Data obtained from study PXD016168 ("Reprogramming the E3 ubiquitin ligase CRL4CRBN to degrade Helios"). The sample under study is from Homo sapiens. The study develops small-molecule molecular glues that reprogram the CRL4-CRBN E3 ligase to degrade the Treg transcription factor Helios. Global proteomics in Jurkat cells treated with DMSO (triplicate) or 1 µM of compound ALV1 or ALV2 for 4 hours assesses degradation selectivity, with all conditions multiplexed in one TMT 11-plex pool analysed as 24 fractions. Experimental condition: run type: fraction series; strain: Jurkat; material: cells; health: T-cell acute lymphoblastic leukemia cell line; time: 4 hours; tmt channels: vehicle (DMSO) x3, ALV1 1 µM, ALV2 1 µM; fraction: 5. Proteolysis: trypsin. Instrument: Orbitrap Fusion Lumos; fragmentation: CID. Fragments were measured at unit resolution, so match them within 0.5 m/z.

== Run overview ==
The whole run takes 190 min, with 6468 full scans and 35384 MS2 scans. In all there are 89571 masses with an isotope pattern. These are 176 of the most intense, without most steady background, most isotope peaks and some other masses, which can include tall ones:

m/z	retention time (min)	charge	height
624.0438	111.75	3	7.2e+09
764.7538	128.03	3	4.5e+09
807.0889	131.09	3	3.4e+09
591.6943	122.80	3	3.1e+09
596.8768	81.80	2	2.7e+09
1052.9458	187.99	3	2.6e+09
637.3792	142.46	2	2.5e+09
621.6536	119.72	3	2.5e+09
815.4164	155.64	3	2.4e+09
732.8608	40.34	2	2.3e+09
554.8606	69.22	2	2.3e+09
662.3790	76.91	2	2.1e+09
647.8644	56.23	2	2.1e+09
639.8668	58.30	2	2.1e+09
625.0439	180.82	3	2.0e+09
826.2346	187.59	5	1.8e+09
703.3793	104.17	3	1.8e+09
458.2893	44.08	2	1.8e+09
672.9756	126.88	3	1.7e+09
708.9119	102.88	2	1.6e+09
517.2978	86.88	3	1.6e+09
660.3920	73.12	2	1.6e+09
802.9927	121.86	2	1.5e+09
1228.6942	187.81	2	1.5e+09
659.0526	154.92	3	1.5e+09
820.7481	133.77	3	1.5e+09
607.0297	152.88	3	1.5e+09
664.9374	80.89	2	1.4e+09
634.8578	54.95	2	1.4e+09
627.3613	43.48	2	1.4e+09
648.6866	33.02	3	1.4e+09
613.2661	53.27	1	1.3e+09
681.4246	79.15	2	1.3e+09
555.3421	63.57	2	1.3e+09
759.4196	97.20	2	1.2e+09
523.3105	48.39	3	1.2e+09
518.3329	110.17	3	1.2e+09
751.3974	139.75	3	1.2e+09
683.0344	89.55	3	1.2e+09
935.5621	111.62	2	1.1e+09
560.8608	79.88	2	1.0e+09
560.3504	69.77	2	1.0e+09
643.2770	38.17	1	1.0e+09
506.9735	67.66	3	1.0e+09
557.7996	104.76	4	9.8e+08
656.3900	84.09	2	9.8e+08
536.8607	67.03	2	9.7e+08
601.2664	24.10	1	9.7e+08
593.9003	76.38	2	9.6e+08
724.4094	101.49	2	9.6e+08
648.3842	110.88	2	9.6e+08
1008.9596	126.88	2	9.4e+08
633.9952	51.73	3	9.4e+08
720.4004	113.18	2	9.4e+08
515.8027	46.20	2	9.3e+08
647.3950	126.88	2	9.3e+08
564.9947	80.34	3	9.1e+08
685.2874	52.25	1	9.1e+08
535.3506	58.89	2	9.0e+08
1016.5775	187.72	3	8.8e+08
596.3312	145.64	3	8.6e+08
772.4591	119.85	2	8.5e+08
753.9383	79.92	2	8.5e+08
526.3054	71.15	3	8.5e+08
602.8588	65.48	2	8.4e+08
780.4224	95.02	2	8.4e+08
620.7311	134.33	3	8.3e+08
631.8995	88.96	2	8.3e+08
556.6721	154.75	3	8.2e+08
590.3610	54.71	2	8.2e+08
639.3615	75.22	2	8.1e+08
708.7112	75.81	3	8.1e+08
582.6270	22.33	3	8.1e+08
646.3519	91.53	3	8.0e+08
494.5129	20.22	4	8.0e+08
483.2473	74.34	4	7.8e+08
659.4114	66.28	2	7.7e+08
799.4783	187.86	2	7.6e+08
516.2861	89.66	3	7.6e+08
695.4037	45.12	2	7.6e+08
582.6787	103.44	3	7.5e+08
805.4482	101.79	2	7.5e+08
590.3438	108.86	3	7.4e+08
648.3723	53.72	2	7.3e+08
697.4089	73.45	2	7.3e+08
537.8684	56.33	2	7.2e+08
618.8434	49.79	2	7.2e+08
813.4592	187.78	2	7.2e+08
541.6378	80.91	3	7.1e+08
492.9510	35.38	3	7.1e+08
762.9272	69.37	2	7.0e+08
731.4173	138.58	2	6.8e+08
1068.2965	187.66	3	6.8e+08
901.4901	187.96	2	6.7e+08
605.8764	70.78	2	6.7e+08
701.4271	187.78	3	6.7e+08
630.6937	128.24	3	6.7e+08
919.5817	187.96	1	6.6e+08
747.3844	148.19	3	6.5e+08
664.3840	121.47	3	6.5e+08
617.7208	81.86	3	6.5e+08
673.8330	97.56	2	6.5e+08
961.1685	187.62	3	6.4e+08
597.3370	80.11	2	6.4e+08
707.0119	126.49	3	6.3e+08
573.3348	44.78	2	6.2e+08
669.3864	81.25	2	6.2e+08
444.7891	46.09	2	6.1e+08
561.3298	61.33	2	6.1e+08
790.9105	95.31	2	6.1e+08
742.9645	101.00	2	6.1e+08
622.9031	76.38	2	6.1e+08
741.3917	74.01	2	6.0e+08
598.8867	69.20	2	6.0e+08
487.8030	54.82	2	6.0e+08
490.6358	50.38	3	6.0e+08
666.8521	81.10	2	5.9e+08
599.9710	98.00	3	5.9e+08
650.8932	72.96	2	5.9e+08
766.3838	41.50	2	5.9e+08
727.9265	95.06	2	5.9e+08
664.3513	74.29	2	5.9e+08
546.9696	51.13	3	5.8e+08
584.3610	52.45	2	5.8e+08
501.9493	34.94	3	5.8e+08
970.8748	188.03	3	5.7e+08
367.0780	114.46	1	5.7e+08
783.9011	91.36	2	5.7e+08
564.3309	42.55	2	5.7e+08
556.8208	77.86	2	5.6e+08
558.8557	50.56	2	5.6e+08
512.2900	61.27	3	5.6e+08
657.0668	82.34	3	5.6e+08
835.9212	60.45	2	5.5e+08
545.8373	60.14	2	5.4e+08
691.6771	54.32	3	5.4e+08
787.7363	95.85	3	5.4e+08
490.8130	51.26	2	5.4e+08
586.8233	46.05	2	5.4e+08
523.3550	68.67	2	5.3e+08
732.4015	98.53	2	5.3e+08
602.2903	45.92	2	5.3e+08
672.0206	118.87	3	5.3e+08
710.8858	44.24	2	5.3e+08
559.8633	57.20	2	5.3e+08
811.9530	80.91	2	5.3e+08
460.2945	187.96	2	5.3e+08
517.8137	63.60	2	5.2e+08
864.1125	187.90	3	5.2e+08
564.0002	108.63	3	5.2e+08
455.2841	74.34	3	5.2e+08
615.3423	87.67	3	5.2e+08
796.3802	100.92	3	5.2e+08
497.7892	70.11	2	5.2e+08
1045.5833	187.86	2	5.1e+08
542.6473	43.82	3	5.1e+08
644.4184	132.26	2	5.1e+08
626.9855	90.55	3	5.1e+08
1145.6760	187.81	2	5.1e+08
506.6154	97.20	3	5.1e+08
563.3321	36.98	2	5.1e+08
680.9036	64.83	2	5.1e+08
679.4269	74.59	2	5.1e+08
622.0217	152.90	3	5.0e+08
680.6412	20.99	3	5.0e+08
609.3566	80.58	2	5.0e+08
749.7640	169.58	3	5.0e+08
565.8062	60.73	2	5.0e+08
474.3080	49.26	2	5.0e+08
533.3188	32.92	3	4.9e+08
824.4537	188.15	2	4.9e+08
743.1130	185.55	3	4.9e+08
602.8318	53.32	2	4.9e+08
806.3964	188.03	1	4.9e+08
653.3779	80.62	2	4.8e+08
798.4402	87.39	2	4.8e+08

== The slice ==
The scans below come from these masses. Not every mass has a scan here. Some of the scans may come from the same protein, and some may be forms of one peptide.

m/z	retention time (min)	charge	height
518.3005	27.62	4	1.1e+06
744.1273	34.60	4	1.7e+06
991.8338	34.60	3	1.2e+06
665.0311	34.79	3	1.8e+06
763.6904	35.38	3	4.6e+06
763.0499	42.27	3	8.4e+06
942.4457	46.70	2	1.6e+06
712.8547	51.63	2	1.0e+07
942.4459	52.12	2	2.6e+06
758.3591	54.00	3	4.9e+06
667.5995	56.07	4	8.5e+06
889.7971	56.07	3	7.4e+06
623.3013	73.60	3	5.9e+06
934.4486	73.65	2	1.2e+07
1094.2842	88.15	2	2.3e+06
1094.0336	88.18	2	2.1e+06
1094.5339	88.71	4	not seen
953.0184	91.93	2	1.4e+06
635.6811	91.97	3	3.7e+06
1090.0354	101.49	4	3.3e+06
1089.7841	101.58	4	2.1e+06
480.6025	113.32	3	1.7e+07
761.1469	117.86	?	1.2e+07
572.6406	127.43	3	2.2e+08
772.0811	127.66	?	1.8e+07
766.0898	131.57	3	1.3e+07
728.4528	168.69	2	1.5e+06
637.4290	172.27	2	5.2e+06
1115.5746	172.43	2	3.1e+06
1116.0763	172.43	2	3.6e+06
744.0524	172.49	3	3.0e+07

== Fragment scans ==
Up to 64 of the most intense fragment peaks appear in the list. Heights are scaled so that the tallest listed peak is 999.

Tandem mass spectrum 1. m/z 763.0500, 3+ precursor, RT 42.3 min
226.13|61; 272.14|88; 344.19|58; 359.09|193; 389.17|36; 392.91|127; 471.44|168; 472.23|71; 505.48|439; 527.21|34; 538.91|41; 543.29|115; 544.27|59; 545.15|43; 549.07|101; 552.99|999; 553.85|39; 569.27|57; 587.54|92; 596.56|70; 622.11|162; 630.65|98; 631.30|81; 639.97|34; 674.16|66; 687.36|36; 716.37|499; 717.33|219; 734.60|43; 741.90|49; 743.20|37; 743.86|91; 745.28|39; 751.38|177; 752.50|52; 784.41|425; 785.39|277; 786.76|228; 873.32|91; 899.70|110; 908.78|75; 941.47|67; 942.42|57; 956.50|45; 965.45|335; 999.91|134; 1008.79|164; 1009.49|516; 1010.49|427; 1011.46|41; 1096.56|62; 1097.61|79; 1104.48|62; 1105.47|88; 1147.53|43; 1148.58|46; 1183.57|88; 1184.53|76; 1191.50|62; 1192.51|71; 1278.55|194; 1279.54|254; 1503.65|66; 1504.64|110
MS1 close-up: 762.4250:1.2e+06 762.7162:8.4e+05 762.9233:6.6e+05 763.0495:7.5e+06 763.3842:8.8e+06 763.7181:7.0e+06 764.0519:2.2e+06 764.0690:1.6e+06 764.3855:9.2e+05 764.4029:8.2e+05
Labelled peaks:
272.14 → y2
344.19 → b1
359.09 → y3
392.91 → y8++
471.44 → b6++
505.48 → y10++
543.29 → y5
549.07 → y11++
552.99 → b7++
569.27 → b3
639.97 → b9++
687.36 → y7
716.37 → b4
717.33 → b4 13C
784.41 → y8
786.76 → y15++
873.32 → b14++
941.47 → b6
965.45 → b16++
999.91 → b17-H2O++ or b17-NH3++
1008.79 → b17++
1009.49 → y10
1096.56 → y11
1104.48 → b7
1183.57 → y12
1184.53 → y12 13C
1191.50 → b8
1278.55 → b9
1503.65 → b11
Possible peptides:
#1 [+229.1629]-NPQM[+15.9949]PQYSSPQPGSALSPR [near certain, 99%]

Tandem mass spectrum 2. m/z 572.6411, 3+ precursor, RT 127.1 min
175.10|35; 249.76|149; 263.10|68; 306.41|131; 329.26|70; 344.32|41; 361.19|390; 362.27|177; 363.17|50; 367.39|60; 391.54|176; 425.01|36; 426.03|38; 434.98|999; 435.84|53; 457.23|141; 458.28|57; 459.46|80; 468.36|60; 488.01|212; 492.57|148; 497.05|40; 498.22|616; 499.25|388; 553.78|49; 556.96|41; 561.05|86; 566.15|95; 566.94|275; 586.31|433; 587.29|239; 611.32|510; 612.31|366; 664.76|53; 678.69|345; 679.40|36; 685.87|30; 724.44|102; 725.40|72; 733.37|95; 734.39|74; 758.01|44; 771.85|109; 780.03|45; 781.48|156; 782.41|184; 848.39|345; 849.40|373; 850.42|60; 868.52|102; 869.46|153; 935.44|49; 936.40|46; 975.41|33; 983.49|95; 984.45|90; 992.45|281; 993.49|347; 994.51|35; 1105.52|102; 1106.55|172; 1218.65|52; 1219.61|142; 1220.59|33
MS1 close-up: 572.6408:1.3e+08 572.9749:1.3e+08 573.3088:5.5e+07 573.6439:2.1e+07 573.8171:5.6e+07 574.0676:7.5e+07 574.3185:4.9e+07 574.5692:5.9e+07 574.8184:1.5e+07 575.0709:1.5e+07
Labelled peaks:
175.10 → y1
249.76 → y3++
306.41 → y4++
329.26 → b1
361.19 → y2
391.54 → y6++
434.98 → y7++
457.23 → b2
458.28 → b2 13C
468.36 → b6++
488.01 → b7-H2O++
492.57 → y8++
498.22 → y3
566.15 → y9++
566.94 → prec-H2O+++
586.31 → b3
611.32 → y4
678.69 → b10++
724.44 → y5
733.37 → b4
771.85 → b11++
781.48 → y6
848.39 → b5
868.52 → y7
935.44 → b6
975.41 → b7-NH3
983.49 → y8
992.45 → b7
1105.52 → b8
1218.65 → b9
Possible peptides:
#1 [+229.1629]-VQEFDSGLLHWR [near certain, 99%]

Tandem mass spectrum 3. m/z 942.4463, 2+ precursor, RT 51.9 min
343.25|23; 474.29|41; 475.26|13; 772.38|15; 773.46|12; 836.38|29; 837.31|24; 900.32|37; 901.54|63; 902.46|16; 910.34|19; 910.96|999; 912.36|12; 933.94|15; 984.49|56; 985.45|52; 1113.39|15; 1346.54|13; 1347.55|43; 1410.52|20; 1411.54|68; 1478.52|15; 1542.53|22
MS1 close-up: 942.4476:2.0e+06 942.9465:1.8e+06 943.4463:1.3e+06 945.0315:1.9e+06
Labelled peaks:
343.25 → b1
474.29 → b2
475.26 → b2 13C
772.38 → b5
900.32 → y8
984.49 → b7
1410.52 → y13
Possible peptides:
#1 [+229.1629]-LMPSNPDSGM[+15.9949]YSPSR [very likely, 85%]

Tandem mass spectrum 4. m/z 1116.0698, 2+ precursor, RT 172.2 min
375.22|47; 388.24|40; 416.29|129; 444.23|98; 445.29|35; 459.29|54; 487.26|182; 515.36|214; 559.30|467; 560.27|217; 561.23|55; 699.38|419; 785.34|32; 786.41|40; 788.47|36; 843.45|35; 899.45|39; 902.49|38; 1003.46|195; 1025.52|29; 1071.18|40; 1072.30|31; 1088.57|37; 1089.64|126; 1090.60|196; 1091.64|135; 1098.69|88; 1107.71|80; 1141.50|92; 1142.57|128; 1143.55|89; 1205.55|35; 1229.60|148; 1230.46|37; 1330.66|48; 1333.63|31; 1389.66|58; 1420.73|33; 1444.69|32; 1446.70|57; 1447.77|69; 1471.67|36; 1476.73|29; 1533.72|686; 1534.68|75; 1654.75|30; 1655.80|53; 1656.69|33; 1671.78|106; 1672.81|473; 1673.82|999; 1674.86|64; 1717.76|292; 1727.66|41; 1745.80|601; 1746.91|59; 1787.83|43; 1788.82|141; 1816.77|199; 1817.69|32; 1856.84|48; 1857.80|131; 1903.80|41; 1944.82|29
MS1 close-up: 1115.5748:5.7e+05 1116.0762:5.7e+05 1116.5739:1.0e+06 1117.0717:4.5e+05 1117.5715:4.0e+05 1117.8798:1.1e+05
Labelled peaks:
375.22 → y3
416.29 → a2
444.23 → b2
445.29 → b2 13C
559.30 → b3
560.27 → b3 13C
785.34 → b5
788.47 → y14++
1003.46 → y9
1090.60 → y10
1091.64 → y10 13C
1141.50 → b8
1205.55 → y11
1333.63 → y12
1446.70 → y13
1654.75 → y15-H2O
1655.80 → y15-NH3
1656.69 → y15-NH3 13C
1672.81 → y15
1787.83 → y16
1856.84 → b15
Possible peptides:
#1 [+229.1629]-VDDPELQDSIQ[+0.9840]ASLDSIR [toss-up, 60%]
#2 [+229.1629]-VDDPELQ[+0.9840]DSIQASLDSIR [long shot, 20%]
Positional isomers that this scan does not fully resolve.

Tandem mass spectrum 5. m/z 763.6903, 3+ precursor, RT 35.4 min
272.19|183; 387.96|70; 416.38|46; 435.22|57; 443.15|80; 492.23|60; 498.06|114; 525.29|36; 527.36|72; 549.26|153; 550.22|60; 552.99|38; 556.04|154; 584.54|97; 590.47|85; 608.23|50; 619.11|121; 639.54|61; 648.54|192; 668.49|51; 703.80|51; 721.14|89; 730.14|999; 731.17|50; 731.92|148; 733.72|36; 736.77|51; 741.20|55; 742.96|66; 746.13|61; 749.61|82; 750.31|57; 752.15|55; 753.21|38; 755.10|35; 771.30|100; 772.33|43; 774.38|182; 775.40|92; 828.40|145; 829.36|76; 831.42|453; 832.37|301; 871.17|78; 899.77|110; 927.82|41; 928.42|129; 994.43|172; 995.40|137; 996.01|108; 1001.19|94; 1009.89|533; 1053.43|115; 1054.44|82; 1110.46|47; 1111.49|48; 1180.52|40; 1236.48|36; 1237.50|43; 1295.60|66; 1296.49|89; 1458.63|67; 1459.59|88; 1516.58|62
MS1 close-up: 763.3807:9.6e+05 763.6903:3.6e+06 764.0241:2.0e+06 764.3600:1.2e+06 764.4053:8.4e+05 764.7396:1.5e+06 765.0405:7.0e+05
Labelled peaks:
272.19 → y2
416.38 → y8++
435.22 → y3
492.23 → y4
498.06 → y9++
549.26 → y5
550.22 → y5 13C
556.04 → b9++
584.54 → b10++
590.47 → y11++
608.23 → b4
619.11 → y12++
648.54 → b11++
730.14 → b12++
749.61 → b13-H2O++
771.30 → b5
772.33 → b5 13C
774.38 → y7
775.40 → y7 13C
828.40 → b6
829.36 → b6 13C
831.42 → y8
832.37 → y8 13C
899.77 → b16++
927.82 → b17++
994.43 → y9
995.40 → y9 13C
1009.89 → b18++
1053.43 → b8
1054.44 → b8 13C
1110.46 → b9
1236.48 → y12
1295.60 → b11
1458.63 → b12
Possible peptides:
#1 [+229.1629]-SM[+15.9949]GSYGPQGGQYGPQGGYPR [near certain, 99%]

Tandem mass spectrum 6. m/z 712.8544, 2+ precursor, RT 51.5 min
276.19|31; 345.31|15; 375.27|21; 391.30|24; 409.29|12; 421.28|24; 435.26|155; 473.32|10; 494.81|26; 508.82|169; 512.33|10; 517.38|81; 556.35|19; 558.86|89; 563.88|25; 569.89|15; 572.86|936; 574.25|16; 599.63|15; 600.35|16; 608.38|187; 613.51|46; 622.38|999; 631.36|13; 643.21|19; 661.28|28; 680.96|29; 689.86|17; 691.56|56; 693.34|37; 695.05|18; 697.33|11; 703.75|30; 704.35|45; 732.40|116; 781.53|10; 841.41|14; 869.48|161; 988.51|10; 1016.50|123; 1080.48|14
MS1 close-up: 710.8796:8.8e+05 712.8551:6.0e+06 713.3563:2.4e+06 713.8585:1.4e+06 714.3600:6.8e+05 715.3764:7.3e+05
Labelled peaks:
391.30 → y3-H2O
435.26 → b7++
508.82 → b8++
572.86 → b9++
622.38 → b10++
661.28 → b5
693.34 → y5
703.75 → prec-H2O++
732.40 → b6
869.48 → b7
1016.50 → b8
Possible peptides:
#1 [+229.1629]-DGATSAHFQVY [near certain, 99%]

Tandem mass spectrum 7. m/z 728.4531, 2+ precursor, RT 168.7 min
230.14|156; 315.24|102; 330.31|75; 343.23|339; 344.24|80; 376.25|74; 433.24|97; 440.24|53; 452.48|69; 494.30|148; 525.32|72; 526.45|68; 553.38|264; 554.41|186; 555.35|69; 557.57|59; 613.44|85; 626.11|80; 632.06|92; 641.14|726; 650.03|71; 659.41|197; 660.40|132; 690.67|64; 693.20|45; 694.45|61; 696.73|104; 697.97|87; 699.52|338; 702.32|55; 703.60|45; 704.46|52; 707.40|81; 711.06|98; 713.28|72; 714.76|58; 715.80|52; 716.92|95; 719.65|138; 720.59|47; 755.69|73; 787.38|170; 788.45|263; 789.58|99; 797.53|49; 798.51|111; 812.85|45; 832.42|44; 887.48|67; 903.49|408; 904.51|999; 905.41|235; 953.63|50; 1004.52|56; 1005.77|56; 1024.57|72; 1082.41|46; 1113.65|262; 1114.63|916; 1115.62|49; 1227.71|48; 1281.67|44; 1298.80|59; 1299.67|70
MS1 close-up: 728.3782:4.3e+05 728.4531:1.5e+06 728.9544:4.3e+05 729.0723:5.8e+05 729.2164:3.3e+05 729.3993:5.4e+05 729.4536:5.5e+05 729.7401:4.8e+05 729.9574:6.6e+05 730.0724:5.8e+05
Labelled peaks:
315.24 → a1
330.31 → y4++
343.23 → b1
376.25 → y1
433.24 → y2
440.24 → b2
452.48 → y6++
525.32 → a3
553.38 → b3
659.41 → y4
719.65 → prec-H2O++
788.45 → y5-H2O
789.58 → y5-H2O 13C
797.53 → b5
903.49 → y6
1113.65 → y8
Possible peptides:
#1 [+229.1629]-LPIPFPEGK[+229.1629] [near certain, 99%]

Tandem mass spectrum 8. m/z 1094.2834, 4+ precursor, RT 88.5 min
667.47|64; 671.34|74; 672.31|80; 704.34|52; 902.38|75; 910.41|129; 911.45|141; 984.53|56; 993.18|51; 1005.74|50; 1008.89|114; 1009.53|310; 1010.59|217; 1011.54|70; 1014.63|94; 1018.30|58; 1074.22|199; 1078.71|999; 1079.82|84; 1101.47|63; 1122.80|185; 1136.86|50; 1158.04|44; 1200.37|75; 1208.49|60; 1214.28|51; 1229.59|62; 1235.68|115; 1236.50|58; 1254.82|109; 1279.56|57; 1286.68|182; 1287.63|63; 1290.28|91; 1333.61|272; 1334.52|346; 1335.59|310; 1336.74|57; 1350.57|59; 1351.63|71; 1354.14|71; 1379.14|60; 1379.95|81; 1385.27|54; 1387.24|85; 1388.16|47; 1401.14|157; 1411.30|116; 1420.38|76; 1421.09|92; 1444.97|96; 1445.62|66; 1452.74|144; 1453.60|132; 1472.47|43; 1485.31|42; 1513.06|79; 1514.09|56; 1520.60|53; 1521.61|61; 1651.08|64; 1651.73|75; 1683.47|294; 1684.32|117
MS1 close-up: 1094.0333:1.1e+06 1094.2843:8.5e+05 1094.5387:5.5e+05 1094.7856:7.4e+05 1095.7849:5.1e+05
Labelled peaks:
667.47 → y12++
672.31 → y6-NH3
910.41 → b8
1009.53 → b9
1010.59 → b9 13C
1078.71 → a10
1235.68 → y23++
1333.61 → y12
1452.74 → y13-H2O
1453.60 → y13-H2O 13C
Possible peptides:
#1 [+229.1629]-SGPLSPAAVPGNQM[+15.9949]PPRPPSGQSDSIMHPSMNQSSIAQDR at M+2 [long shot, 25%]
#2 [+229.1629]-SGPLSPAAVPGNQMPPRPPSGQSDSIM[+15.9949]HPSMNQSSIAQDR at M+2 [long shot, 20%]
#3 [+229.1629]-SGPLSPAAVPGN[+0.9840]QM[+15.9949]PPRPPSGQSDSIMHPSMNQSSIAQDR at M+1 [long shot, 5%]

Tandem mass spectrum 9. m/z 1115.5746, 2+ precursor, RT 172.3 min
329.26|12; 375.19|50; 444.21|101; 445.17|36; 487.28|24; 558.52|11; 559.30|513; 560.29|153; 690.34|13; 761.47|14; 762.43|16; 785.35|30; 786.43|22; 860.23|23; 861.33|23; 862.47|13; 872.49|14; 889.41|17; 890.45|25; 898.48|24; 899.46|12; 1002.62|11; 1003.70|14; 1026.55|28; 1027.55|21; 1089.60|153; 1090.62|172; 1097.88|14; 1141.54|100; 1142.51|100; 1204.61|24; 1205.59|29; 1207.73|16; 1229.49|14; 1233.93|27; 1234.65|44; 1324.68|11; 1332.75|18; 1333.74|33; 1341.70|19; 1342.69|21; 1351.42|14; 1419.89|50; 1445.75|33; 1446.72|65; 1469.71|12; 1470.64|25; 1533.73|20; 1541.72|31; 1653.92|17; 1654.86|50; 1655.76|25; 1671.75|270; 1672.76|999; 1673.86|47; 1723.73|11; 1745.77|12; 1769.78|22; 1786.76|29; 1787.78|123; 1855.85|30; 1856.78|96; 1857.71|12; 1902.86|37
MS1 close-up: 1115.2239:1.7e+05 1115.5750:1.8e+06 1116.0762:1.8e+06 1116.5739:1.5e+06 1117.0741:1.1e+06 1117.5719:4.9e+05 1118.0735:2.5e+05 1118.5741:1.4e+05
Labelled peaks:
375.19 → y3
444.21 → b2
445.17 → b2 13C
559.30 → b3
560.29 → b3 13C
690.34 → y6
761.47 → y7
785.35 → b5
889.41 → y8
898.48 → b6
899.46 → b6 13C
1026.55 → b7
1027.55 → b7 13C
1089.60 → y10
1141.54 → b8
1204.61 → y11
1341.70 → b10
1445.75 → y13
1469.71 → b11
1654.86 → y15-NH3
1655.76 → y15-NH3 13C
1671.75 → y15
1769.78 → y16-NH3
1786.76 → y16
1855.85 → b15
Possible peptides:
#1 [+229.1629]-VDDPELQDSIQASLDSIR [near certain, 99%]

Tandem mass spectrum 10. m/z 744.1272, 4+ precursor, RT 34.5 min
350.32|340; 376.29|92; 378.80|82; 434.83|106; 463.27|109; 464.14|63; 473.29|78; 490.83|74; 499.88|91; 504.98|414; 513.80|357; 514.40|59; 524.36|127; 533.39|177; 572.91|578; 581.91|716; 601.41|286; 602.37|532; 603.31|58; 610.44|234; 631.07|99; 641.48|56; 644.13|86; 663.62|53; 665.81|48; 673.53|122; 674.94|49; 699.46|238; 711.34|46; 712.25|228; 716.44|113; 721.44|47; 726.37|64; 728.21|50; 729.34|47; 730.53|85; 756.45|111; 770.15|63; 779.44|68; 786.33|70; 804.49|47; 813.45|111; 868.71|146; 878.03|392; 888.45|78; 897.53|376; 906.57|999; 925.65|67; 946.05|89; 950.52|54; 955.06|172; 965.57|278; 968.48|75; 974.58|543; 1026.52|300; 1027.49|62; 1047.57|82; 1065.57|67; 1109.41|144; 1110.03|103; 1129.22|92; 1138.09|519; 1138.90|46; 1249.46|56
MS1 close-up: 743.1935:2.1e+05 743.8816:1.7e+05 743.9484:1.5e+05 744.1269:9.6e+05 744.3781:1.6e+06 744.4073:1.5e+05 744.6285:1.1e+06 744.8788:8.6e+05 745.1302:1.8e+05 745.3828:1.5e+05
Labelled peaks:
350.32 → y4++
376.29 → y1
378.80 → y5++
434.83 → b6++
463.27 → b7++
513.80 → b8++
533.39 → y8++
602.37 → y3
603.31 → y3 13C
610.44 → y10++
641.48 → b11++
674.94 → y11++
699.46 → y4
721.44 → b5-H2O
756.45 → y5
804.49 → b14-H2O++
813.45 → b14++
878.03 → b15++
888.45 → y15-H2O++
897.53 → y15++
906.57 → b16++
946.05 → b17-H2O++
950.52 → y7-H2O
955.06 → b17++
965.57 → y17-H2O++
968.48 → y7
974.58 → y17++
1026.52 → b8
1027.49 → b8 13C
1047.57 → y8-H2O
1065.57 → y8
1129.22 → b21-H2O++
1138.09 → b21++
Possible peptides:
#1 [+229.1629]-HVTTAEGTPGTTDQEGPPPDGPPEK[+229.1629] [near certain, 99%]

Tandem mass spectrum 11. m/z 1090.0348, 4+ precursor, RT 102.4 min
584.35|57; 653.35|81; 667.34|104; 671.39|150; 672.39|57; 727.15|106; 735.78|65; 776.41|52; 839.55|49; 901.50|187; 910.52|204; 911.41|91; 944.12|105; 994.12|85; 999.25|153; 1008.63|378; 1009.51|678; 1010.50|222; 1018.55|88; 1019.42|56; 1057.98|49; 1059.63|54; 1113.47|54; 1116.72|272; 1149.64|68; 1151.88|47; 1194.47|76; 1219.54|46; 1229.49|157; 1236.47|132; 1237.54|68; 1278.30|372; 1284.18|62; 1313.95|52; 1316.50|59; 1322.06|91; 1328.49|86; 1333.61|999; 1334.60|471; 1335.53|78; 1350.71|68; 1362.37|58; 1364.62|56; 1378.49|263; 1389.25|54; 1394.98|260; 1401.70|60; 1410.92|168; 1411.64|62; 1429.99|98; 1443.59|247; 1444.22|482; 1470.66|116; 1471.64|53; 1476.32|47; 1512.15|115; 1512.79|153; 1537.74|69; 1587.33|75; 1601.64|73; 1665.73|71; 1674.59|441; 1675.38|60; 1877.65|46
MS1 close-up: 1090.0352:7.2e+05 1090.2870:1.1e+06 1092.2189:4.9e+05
Labelled peaks:
653.35 → b5-H2O
667.34 → y12++
671.39 → b5
735.78 → y13++
776.41 → y7
839.55 → b7
901.50 → y16++
910.52 → b8
911.41 → b8 13C
944.12 → b17++
1008.63 → b28+++
1009.51 → b9
1010.50 → b9 13C
1018.55 → y9
1019.42 → y9 13C
1116.72 → y31+++
1219.54 → y11-NH3
1229.49 → y35+++
1236.47 → y11
1237.54 → y11 13C
1278.30 → b24++
1316.50 → y12-NH3
1322.06 → b25++
1328.49 → y38+++
1333.61 → y12
1334.60 → y12 13C
1362.37 → y25++
1378.49 → b26++
1394.98 → b39+++
1401.70 → y26-H2O++
1410.92 → y26++
1444.22 → b27++
1470.66 → y13
1471.64 → y13 13C
1476.32 → y27++
1512.15 → b28++
1601.64 → y14
1674.59 → y31++
Possible peptides:
#1 [+229.1629]-SGPLSPAAVPGNQMPPRPPSGQSDSIMHPSMNQSSIAQDR at M+1 [very likely, 90%]

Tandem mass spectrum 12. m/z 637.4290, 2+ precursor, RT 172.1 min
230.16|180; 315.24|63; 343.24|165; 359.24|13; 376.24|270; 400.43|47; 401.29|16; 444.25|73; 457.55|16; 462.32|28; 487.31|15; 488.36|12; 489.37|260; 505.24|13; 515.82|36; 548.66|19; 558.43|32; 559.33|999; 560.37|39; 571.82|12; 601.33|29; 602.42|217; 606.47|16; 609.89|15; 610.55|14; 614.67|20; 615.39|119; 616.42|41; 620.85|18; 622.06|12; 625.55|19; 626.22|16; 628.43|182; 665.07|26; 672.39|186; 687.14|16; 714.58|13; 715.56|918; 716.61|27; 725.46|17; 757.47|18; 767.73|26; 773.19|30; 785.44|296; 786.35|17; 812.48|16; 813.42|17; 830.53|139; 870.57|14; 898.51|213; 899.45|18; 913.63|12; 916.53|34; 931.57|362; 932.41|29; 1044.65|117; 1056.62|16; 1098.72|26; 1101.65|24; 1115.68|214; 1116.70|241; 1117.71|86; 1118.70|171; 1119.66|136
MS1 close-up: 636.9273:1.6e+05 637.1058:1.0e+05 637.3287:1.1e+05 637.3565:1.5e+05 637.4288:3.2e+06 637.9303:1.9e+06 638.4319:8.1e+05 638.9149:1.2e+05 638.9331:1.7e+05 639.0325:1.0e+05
Labelled peaks:
315.24 → a1
343.24 → b1
376.24 → y1
444.25 → b2
489.37 → y2
559.33 → b3
560.37 → b3 13C
602.42 → y3
628.43 → prec-H2O++
672.39 → b4
715.56 → y4
716.61 → y4 13C
785.44 → b5
786.35 → b5 13C
830.53 → y5
898.51 → b6
899.45 → b6 13C
931.57 → y6
932.41 → y6 13C
Possible peptides:
#1 [+229.1629]-LTDLLIK[+229.1629] [toss-up, 55%]
#2 [+229.1629]-LTDLLLK[+229.1629] [long shot, 35%]
#3 [+229.1629]-LTDILLK[+229.1629] [long shot, 5%]
The I/L forms fit the peaks equally well.

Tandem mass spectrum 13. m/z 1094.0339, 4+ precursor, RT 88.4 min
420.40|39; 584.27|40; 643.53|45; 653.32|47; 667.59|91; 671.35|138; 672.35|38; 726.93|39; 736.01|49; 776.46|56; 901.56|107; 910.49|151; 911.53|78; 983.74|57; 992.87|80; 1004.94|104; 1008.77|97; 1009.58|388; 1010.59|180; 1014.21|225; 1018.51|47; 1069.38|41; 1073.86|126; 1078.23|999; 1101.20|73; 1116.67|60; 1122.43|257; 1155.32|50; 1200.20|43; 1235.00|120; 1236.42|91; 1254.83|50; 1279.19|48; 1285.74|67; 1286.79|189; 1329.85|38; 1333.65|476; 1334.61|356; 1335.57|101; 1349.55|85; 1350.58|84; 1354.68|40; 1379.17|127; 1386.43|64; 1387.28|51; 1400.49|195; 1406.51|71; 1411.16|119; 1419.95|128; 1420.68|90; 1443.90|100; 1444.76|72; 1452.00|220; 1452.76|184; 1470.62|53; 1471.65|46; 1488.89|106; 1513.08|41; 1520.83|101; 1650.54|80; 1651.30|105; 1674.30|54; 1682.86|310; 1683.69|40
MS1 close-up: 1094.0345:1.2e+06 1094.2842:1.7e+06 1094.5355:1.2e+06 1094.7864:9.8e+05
Labelled peaks:
653.32 → b5-H2O
667.59 → y12++
671.35 → b5
736.01 → y13++
776.46 → y7
901.56 → y16++
910.49 → b8
911.53 → b8 13C
1009.58 → b9
1010.59 → b9 13C
1014.21 → b28+++
1018.51 → y9
1236.42 → y11
1329.85 → b25++
1333.65 → y12
1334.61 → y12 13C
1386.43 → b26++
1411.16 → y26++
1452.00 → b27++
1470.62 → y13
1471.65 → y13 13C
Possible peptides:
#1 [+229.1629]-SGPLSPAAVPGNQM[+15.9949]PPRPPSGQSDSIMHPSMNQSSIAQDR at M+1 [likely, 80%]
#2 [+229.1629]-SGPLSPAAVPGNQMPPRPPSGQSDSIM[+15.9949]HPSMNQSSIAQDR at M+1 [long shot, 5%]
Positional isomers that this scan does not fully resolve.

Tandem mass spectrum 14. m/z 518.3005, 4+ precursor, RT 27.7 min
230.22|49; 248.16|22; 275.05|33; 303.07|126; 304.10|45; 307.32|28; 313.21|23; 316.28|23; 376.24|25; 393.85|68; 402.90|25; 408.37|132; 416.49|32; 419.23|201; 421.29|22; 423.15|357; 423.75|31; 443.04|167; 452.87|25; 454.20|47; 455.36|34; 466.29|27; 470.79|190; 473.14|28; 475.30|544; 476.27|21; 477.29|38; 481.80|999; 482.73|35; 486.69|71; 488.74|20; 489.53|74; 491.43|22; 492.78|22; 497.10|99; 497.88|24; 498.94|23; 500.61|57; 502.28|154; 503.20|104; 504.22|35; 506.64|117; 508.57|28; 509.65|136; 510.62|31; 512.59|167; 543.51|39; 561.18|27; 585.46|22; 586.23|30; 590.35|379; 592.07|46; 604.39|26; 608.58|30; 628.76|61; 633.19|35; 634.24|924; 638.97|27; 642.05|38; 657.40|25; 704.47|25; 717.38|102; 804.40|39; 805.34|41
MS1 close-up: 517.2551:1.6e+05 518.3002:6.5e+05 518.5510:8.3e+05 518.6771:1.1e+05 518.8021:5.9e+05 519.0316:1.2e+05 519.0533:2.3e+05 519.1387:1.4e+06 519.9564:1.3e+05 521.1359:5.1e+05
Labelled peaks: none
Possible peptides: unidentified

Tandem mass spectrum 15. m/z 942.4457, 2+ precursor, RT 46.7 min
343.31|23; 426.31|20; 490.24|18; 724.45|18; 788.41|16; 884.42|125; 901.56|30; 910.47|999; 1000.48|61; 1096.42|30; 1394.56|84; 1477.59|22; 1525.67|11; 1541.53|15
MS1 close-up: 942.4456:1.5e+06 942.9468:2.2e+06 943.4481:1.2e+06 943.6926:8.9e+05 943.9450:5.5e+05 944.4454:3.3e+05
Labelled peaks:
343.31 → b1
490.24 → b2
788.41 → b5
884.42 → y8
1000.48 → b7
1096.42 → y10
1394.56 → y13
1525.67 → b12
1541.53 → y14
Possible peptides:
#1 [+229.1629]-LM[+15.9949]PSNPDSGMYSPSR [very likely, 90%]

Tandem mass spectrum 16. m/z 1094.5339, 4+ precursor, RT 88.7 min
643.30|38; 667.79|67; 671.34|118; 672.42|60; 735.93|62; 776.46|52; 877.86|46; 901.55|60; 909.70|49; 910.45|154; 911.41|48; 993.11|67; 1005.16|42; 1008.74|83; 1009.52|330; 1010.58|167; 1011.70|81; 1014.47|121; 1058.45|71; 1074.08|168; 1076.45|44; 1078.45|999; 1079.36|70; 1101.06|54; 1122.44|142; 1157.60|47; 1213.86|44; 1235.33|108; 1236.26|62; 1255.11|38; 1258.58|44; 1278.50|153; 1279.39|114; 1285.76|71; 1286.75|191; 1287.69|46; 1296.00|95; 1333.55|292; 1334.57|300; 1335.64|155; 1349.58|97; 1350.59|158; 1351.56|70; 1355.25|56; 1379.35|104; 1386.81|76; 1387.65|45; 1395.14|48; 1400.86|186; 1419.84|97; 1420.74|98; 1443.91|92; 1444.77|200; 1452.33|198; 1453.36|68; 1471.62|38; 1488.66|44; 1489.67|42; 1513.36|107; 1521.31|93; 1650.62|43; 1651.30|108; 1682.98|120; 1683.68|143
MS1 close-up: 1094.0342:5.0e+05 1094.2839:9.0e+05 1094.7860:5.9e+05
Labelled peaks:
643.30 → a5
671.34 → b5
672.42 → b5 13C
735.93 → y13++
776.46 → y7
901.55 → y16++
910.45 → b8
911.41 → b8 13C
1009.52 → b9
1010.58 → b9 13C
1078.45 → a10
1235.33 → y23++
1333.55 → y12
1334.57 → y12 13C
Possible peptides:
#1 [+229.1629]-SGPLSPAAVPGNQM[+15.9949]PPRPPSGQSDSIMHPSMNQSSIAQDR at M+3 [long shot, 15%]
#2 [+229.1629]-SGPLSPAAVPGNQMPPRPPSGQSDSIM[+15.9949]HPSMNQSSIAQDR at M+3 [long shot, 15%]
#3 [+229.1629]-SGPLSPAAVPGN[+0.9840]QMPPRPPSGQSDSIM[+15.9949]HPSMNQSSIAQDR at M+2 [long shot, 15%]

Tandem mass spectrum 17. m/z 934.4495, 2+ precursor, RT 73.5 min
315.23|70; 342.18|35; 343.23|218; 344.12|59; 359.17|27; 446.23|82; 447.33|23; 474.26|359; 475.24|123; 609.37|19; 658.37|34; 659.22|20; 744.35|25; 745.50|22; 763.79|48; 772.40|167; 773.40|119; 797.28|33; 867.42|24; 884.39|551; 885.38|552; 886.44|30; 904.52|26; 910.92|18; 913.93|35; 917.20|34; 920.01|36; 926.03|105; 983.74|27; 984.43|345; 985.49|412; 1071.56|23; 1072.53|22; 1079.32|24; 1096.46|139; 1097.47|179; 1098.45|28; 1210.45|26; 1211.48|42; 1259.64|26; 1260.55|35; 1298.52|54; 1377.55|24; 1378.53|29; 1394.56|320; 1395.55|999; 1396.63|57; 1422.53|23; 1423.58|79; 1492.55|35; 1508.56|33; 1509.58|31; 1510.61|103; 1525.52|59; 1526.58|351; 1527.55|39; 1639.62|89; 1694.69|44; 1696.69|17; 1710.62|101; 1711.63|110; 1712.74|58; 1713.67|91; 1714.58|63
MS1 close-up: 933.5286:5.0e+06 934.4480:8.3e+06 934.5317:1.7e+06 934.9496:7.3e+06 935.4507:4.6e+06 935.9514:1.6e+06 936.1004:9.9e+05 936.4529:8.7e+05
Compared with scan 15, this peptide measures about 15.99 Da lighter. The peaks in common include scan 15's b1, y8, y10 and y13. Shifted by that mass: that scan's b2 to 474.26, b5 to 772.40, b7 to 984.43, y14 to 1525.52.
Labelled peaks:
315.23 → a1
342.18 → y3-NH3
343.23 → b1
359.17 → y3
446.23 → y4
447.33 → y4 13C
474.26 → b2
475.24 → b2 13C
609.37 → y5
658.37 → b4
744.35 → a5
772.40 → b5
797.28 → y7
867.42 → y8-NH3
884.39 → y8
984.43 → b7
1071.56 → b8
1096.46 → y10
1210.45 → y11
1259.64 → b10
1377.55 → y13-NH3
1394.56 → y13
1422.53 → b11
1492.55 → b12-NH3
1508.56 → y14-NH3
1525.52 → y14
Possible peptides:
#1 [+229.1629]-LMPSNPDSGMYSPSR [near certain, 99%]

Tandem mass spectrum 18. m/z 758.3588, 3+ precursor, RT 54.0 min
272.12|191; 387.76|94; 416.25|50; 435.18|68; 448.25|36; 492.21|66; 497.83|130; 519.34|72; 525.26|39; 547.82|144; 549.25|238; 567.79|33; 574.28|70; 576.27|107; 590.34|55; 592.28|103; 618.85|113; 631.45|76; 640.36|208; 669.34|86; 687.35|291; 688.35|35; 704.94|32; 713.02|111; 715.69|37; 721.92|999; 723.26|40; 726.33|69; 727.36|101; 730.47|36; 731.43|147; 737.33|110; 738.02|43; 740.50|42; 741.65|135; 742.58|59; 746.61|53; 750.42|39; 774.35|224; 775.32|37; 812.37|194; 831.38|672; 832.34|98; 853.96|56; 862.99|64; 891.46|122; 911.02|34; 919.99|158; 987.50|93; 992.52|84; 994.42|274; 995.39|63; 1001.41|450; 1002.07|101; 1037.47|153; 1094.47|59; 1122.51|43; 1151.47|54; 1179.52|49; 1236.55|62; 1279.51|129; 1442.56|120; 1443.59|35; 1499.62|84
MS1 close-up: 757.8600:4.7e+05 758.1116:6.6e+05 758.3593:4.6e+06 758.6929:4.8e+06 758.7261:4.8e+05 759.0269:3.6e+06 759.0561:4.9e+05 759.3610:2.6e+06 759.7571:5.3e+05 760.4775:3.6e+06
Against scan 5, this peptide measures about 15.99 Da lighter. Shared peaks include that scan's y7, y8, y8++, y9, y9++, y11++, y12 and y12++. Moved by the same mass, divided by the ion's charge: scan 5's b4 to 592.28, b6 to 812.37, b8 to 1037.47, b9 to 1094.47, b9++ to 547.82.
Labelled peaks:
272.12 → y2
387.76 → y7++
416.25 → y8++
435.18 → y3
448.25 → b2
492.21 → y4
497.83 → y9++
547.82 → b9++
549.25 → y5
574.28 → b4-H2O
576.27 → b10++
590.34 → y11++
592.28 → b4
618.85 → y12++
631.45 → b11-H2O++
640.36 → b11++
713.02 → b12-H2O++
721.92 → b12++
727.36 → a5
731.43 → y14++
737.33 → b5-H2O
750.42 → b13++
774.35 → y7
775.32 → y7 13C
812.37 → b6
831.38 → y8
832.34 → y8 13C
853.96 → b15-H2O++
862.99 → b15++
891.46 → b16++ or b7-H2O
911.02 → b17-H2O++
919.99 → b17++
992.52 → b18-H2O++
994.42 → y9
995.39 → y9 13C
1001.41 → b18++
1037.47 → b8
1094.47 → b9
1122.51 → y10
1151.47 → b10
1179.52 → y11
1236.55 → y12
1279.51 → b11
1442.56 → b12
1443.59 → b12 13C
1499.62 → b13
Possible peptides:
#1 [+229.1629]-SMGSYGPQGGQYGPQGGYPR [near certain, 99%]

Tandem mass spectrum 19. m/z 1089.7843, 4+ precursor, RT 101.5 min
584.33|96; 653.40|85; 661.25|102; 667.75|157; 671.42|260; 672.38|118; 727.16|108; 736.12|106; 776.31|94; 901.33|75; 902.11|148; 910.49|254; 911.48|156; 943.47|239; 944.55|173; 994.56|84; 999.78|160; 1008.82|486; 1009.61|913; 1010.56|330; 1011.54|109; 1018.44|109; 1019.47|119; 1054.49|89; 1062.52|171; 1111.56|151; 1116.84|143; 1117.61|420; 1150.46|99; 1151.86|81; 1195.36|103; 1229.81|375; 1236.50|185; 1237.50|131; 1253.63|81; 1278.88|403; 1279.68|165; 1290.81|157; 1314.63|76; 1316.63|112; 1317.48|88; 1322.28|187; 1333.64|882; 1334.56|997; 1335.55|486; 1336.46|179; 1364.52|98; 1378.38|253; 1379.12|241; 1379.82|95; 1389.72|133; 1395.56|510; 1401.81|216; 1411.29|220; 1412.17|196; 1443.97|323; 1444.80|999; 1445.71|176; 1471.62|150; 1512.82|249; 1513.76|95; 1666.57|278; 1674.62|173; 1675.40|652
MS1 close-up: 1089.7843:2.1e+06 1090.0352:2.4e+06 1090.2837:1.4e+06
Labelled peaks:
584.33 → b4
653.40 → b5-H2O
671.42 → b5
776.31 → y7
901.33 → y16++
910.49 → b8
911.48 → b8 13C
1008.82 → b28+++
1009.61 → b9
1010.56 → b9 13C
1018.44 → y9
1116.84 → y31+++
1151.86 → b32+++
1236.50 → y11
1237.50 → y11 13C
1316.63 → y12-NH3
1317.48 → y12-NH3 13C
1333.64 → y12
1378.38 → b26++
1401.81 → y26-H2O++
1443.97 → b27++
1674.62 → y31++
Possible peptides:
#1 [+229.1629]-SGPLSPAAVPGNQMPPRPPSGQSDSIMHPSMNQSSIAQDR [very likely, 90%]

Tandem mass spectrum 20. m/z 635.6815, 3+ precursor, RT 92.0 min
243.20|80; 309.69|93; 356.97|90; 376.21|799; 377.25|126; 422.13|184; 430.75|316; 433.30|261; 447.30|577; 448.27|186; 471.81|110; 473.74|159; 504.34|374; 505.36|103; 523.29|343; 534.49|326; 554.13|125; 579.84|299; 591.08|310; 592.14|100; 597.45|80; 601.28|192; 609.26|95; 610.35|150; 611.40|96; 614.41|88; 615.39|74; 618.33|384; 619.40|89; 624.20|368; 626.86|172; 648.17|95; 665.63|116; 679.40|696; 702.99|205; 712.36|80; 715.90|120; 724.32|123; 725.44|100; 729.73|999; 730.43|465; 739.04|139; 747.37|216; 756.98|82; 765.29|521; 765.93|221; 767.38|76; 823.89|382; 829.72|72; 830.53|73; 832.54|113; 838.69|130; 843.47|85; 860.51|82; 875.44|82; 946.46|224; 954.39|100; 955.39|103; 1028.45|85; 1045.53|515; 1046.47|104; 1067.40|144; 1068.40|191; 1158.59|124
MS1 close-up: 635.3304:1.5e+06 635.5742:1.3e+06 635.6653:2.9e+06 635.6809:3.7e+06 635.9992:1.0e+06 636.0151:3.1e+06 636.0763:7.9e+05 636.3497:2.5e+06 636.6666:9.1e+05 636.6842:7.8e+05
Labelled peaks:
309.69 → y3++
376.21 → y1
377.25 → y1 13C
430.75 → y5++
473.74 → b8++
504.34 → y2
505.36 → y2 13C
523.29 → b9++
579.84 → b10++
597.45 → y8++
601.28 → y3-NH3
618.33 → y3
619.40 → y3 13C
712.36 → b6
747.37 → y4
765.29 → b13++
832.54 → y12++
843.47 → y5-NH3
860.51 → y5
875.44 → b7
946.46 → b8
1045.53 → b9
1046.47 → b9 13C
1158.59 → b10
Possible peptides:
#1 LQLDNQYAVLENQK[+229.1629] [near certain, 99%]

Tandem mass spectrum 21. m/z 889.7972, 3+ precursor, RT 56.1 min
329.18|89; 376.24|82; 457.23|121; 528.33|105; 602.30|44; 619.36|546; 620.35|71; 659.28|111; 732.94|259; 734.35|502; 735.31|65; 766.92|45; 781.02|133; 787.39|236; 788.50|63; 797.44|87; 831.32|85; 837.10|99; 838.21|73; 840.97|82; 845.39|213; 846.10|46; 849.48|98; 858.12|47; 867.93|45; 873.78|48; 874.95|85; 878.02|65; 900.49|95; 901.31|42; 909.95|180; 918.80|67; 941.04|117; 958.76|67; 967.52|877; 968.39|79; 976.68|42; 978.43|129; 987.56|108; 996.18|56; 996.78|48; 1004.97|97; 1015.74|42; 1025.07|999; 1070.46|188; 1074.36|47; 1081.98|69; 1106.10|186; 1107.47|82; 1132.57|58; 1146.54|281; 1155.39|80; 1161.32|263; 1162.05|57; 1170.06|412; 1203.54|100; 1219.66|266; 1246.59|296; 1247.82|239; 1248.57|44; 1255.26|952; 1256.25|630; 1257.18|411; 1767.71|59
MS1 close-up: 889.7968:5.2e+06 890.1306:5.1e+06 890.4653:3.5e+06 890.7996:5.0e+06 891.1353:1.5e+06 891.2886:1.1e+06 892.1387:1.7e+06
Labelled peaks:
329.18 → b1
376.24 → y1
457.23 → b2
528.33 → b3
619.36 → y3
620.35 → y3 13C
659.28 → b4
732.94 → y8++
734.35 → y4
735.31 → y4 13C
781.02 → b10++
787.39 → b5
797.44 → y9++
831.32 → y5-H2O
840.97 → y10++
845.39 → b11++
849.48 → y5
900.49 → b6
901.31 → b6 13C
909.95 → b12++
941.04 → y12++
967.52 → b13++
978.43 → y6
987.56 → b7
996.18 → y13-H2O++
1004.97 → y13++
1025.07 → b14++
1070.46 → y14++
1081.98 → b15++
1106.10 → y15++
1107.47 → y7
1146.54 → b16++
1170.06 → y16++
1203.54 → b9
1767.71 → y11
Possible peptides:
#1 [+229.1629]-VQAMQISSEK[+229.1629]EEDDNEK[+229.1629] [near certain, 99%]

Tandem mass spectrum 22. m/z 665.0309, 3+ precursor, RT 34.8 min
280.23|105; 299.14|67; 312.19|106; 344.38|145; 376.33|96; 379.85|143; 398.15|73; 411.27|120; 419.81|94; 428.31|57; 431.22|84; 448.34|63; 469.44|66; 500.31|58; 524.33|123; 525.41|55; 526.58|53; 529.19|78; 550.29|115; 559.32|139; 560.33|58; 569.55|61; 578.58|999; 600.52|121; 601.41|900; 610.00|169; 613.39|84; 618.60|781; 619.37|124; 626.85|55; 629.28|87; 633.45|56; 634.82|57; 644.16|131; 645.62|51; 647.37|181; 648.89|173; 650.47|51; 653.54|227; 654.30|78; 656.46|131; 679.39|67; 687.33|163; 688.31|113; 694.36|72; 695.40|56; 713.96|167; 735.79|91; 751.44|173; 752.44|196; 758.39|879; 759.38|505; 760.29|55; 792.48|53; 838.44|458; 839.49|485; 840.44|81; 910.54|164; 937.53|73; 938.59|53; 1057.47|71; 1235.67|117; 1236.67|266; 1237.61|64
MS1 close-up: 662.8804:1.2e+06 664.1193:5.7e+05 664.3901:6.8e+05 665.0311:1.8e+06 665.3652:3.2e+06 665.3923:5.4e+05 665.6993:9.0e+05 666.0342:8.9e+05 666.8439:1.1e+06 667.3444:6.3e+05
Labelled peaks:
312.19 → y2
344.38 → b5++
376.33 → y7++
411.27 → y3
419.81 → y8++
431.22 → b3
469.44 → y9++
524.33 → y4
525.41 → y4 13C
559.32 → b4
560.33 → b4 13C
578.58 → b10++
618.60 → y12++
650.47 → b12++
687.33 → b5
694.36 → y6
735.79 → b14++
751.44 → y7
758.39 → b6
759.38 → b6 13C
838.44 → y8
937.53 → y9
938.59 → y9 13C
1235.67 → y12
Possible peptides:
#1 [+229.1629]-GSGQQAPSNVSGGLLVHR [near certain, 99%]

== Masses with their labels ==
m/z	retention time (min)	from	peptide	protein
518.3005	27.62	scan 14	unlabelled	-
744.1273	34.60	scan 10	[+229.1629]-HVTTAEGTPGTTDQEGPPPDGPPEK[+229.1629]	ARID1A
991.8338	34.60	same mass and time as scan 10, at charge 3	[+229.1629]-HVTTAEGTPGTTDQEGPPPDGPPEK[+229.1629]	ARID1A
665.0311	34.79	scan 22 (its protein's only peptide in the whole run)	[+229.1629]-GSGQQAPSNVSGGLLVHR	BICRAL (rests on one peptide)
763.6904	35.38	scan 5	[+229.1629]-SM[+15.9949]GSYGPQGGQYGPQGGYPR	ARID1A
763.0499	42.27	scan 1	[+229.1629]-NPQM[+15.9949]PQYSSPQPGSALSPR	ARID1A
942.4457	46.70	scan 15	[+229.1629]-LM[+15.9949]PSNPDSGMYSPSR	ARID1A
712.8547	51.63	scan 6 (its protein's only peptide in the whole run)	[+229.1629]-DGATSAHFQVY	RNFT2 (rests on one peptide)
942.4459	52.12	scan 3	[+229.1629]-LMPSNPDSGM[+15.9949]YSPSR	ARID1A
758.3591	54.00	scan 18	[+229.1629]-SMGSYGPQGGQYGPQGGYPR	ARID1A
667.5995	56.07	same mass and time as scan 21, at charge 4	[+229.1629]-VQAMQISSEK[+229.1629]EEDDNEK[+229.1629]	CDV3
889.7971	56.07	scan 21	[+229.1629]-VQAMQISSEK[+229.1629]EEDDNEK[+229.1629]	CDV3
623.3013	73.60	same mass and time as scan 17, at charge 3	[+229.1629]-LMPSNPDSGMYSPSR	ARID1A
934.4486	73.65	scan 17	[+229.1629]-LMPSNPDSGMYSPSR	ARID1A
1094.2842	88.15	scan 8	[+229.1629]-SGPLSPAAVPGNQM[+15.9949]PPRPPSGQSDSIMHPSMNQSSIAQDR at M+2 (only a guess)	ARID1A, if the peptide is right
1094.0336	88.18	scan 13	[+229.1629]-SGPLSPAAVPGNQM[+15.9949]PPRPPSGQSDSIMHPSMNQSSIAQDR at M+1 (site uncertain)	ARID1A
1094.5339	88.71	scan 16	[+229.1629]-SGPLSPAAVPGNQM[+15.9949]PPRPPSGQSDSIMHPSMNQSSIAQDR at M+3 (only a guess)	ARID1A, if the peptide is right
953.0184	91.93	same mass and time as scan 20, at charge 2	LQLDNQYAVLENQK[+229.1629]	CDV3
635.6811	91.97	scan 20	LQLDNQYAVLENQK[+229.1629]	CDV3
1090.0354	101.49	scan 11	[+229.1629]-SGPLSPAAVPGNQMPPRPPSGQSDSIMHPSMNQSSIAQDR at M+1	ARID1A
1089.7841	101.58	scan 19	[+229.1629]-SGPLSPAAVPGNQMPPRPPSGQSDSIMHPSMNQSSIAQDR	ARID1A
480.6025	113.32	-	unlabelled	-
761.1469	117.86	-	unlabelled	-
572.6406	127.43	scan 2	[+229.1629]-VQEFDSGLLHWR	ARID1A
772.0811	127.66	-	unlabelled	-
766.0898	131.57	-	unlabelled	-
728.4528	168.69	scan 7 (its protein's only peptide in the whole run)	[+229.1629]-LPIPFPEGK[+229.1629]	VRK2 (rests on one peptide)
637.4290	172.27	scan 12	[+229.1629]-LTDLLIK[+229.1629] (I or L uncertain)	TRIO (or a close relative)
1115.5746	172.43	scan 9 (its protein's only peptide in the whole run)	[+229.1629]-VDDPELQDSIQASLDSIR	AGAP2 (rests on one peptide)
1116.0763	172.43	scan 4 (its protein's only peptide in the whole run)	[+229.1629]-VDDPELQDSIQ[+0.9840]ASLDSIR (site uncertain)	AGAP2 (rests on one peptide)
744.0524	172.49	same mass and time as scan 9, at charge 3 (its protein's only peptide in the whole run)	[+229.1629]-VDDPELQDSIQASLDSIR	AGAP2 (rests on one peptide)

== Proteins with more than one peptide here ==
- Scans 1, 2, 3, 5, 10, 11, 13, 15, 17, 18 and 19: 6 peptides of AT-rich interactive domain-containing protein 1A (ARID1A, O14497). These scans cover residues 711-750, 756-774, 792-811, 1309-1323, 1834-1845 and 1881-1905 of its 2285 residues. Scans 8 and 16 may belong here too.
- Scans 20 and 21: 2 peptides of Protein CDV3 homolog (CDV3, Q9UKY7). These scans cover residues 100-116 and 238-251 of its 258 residues.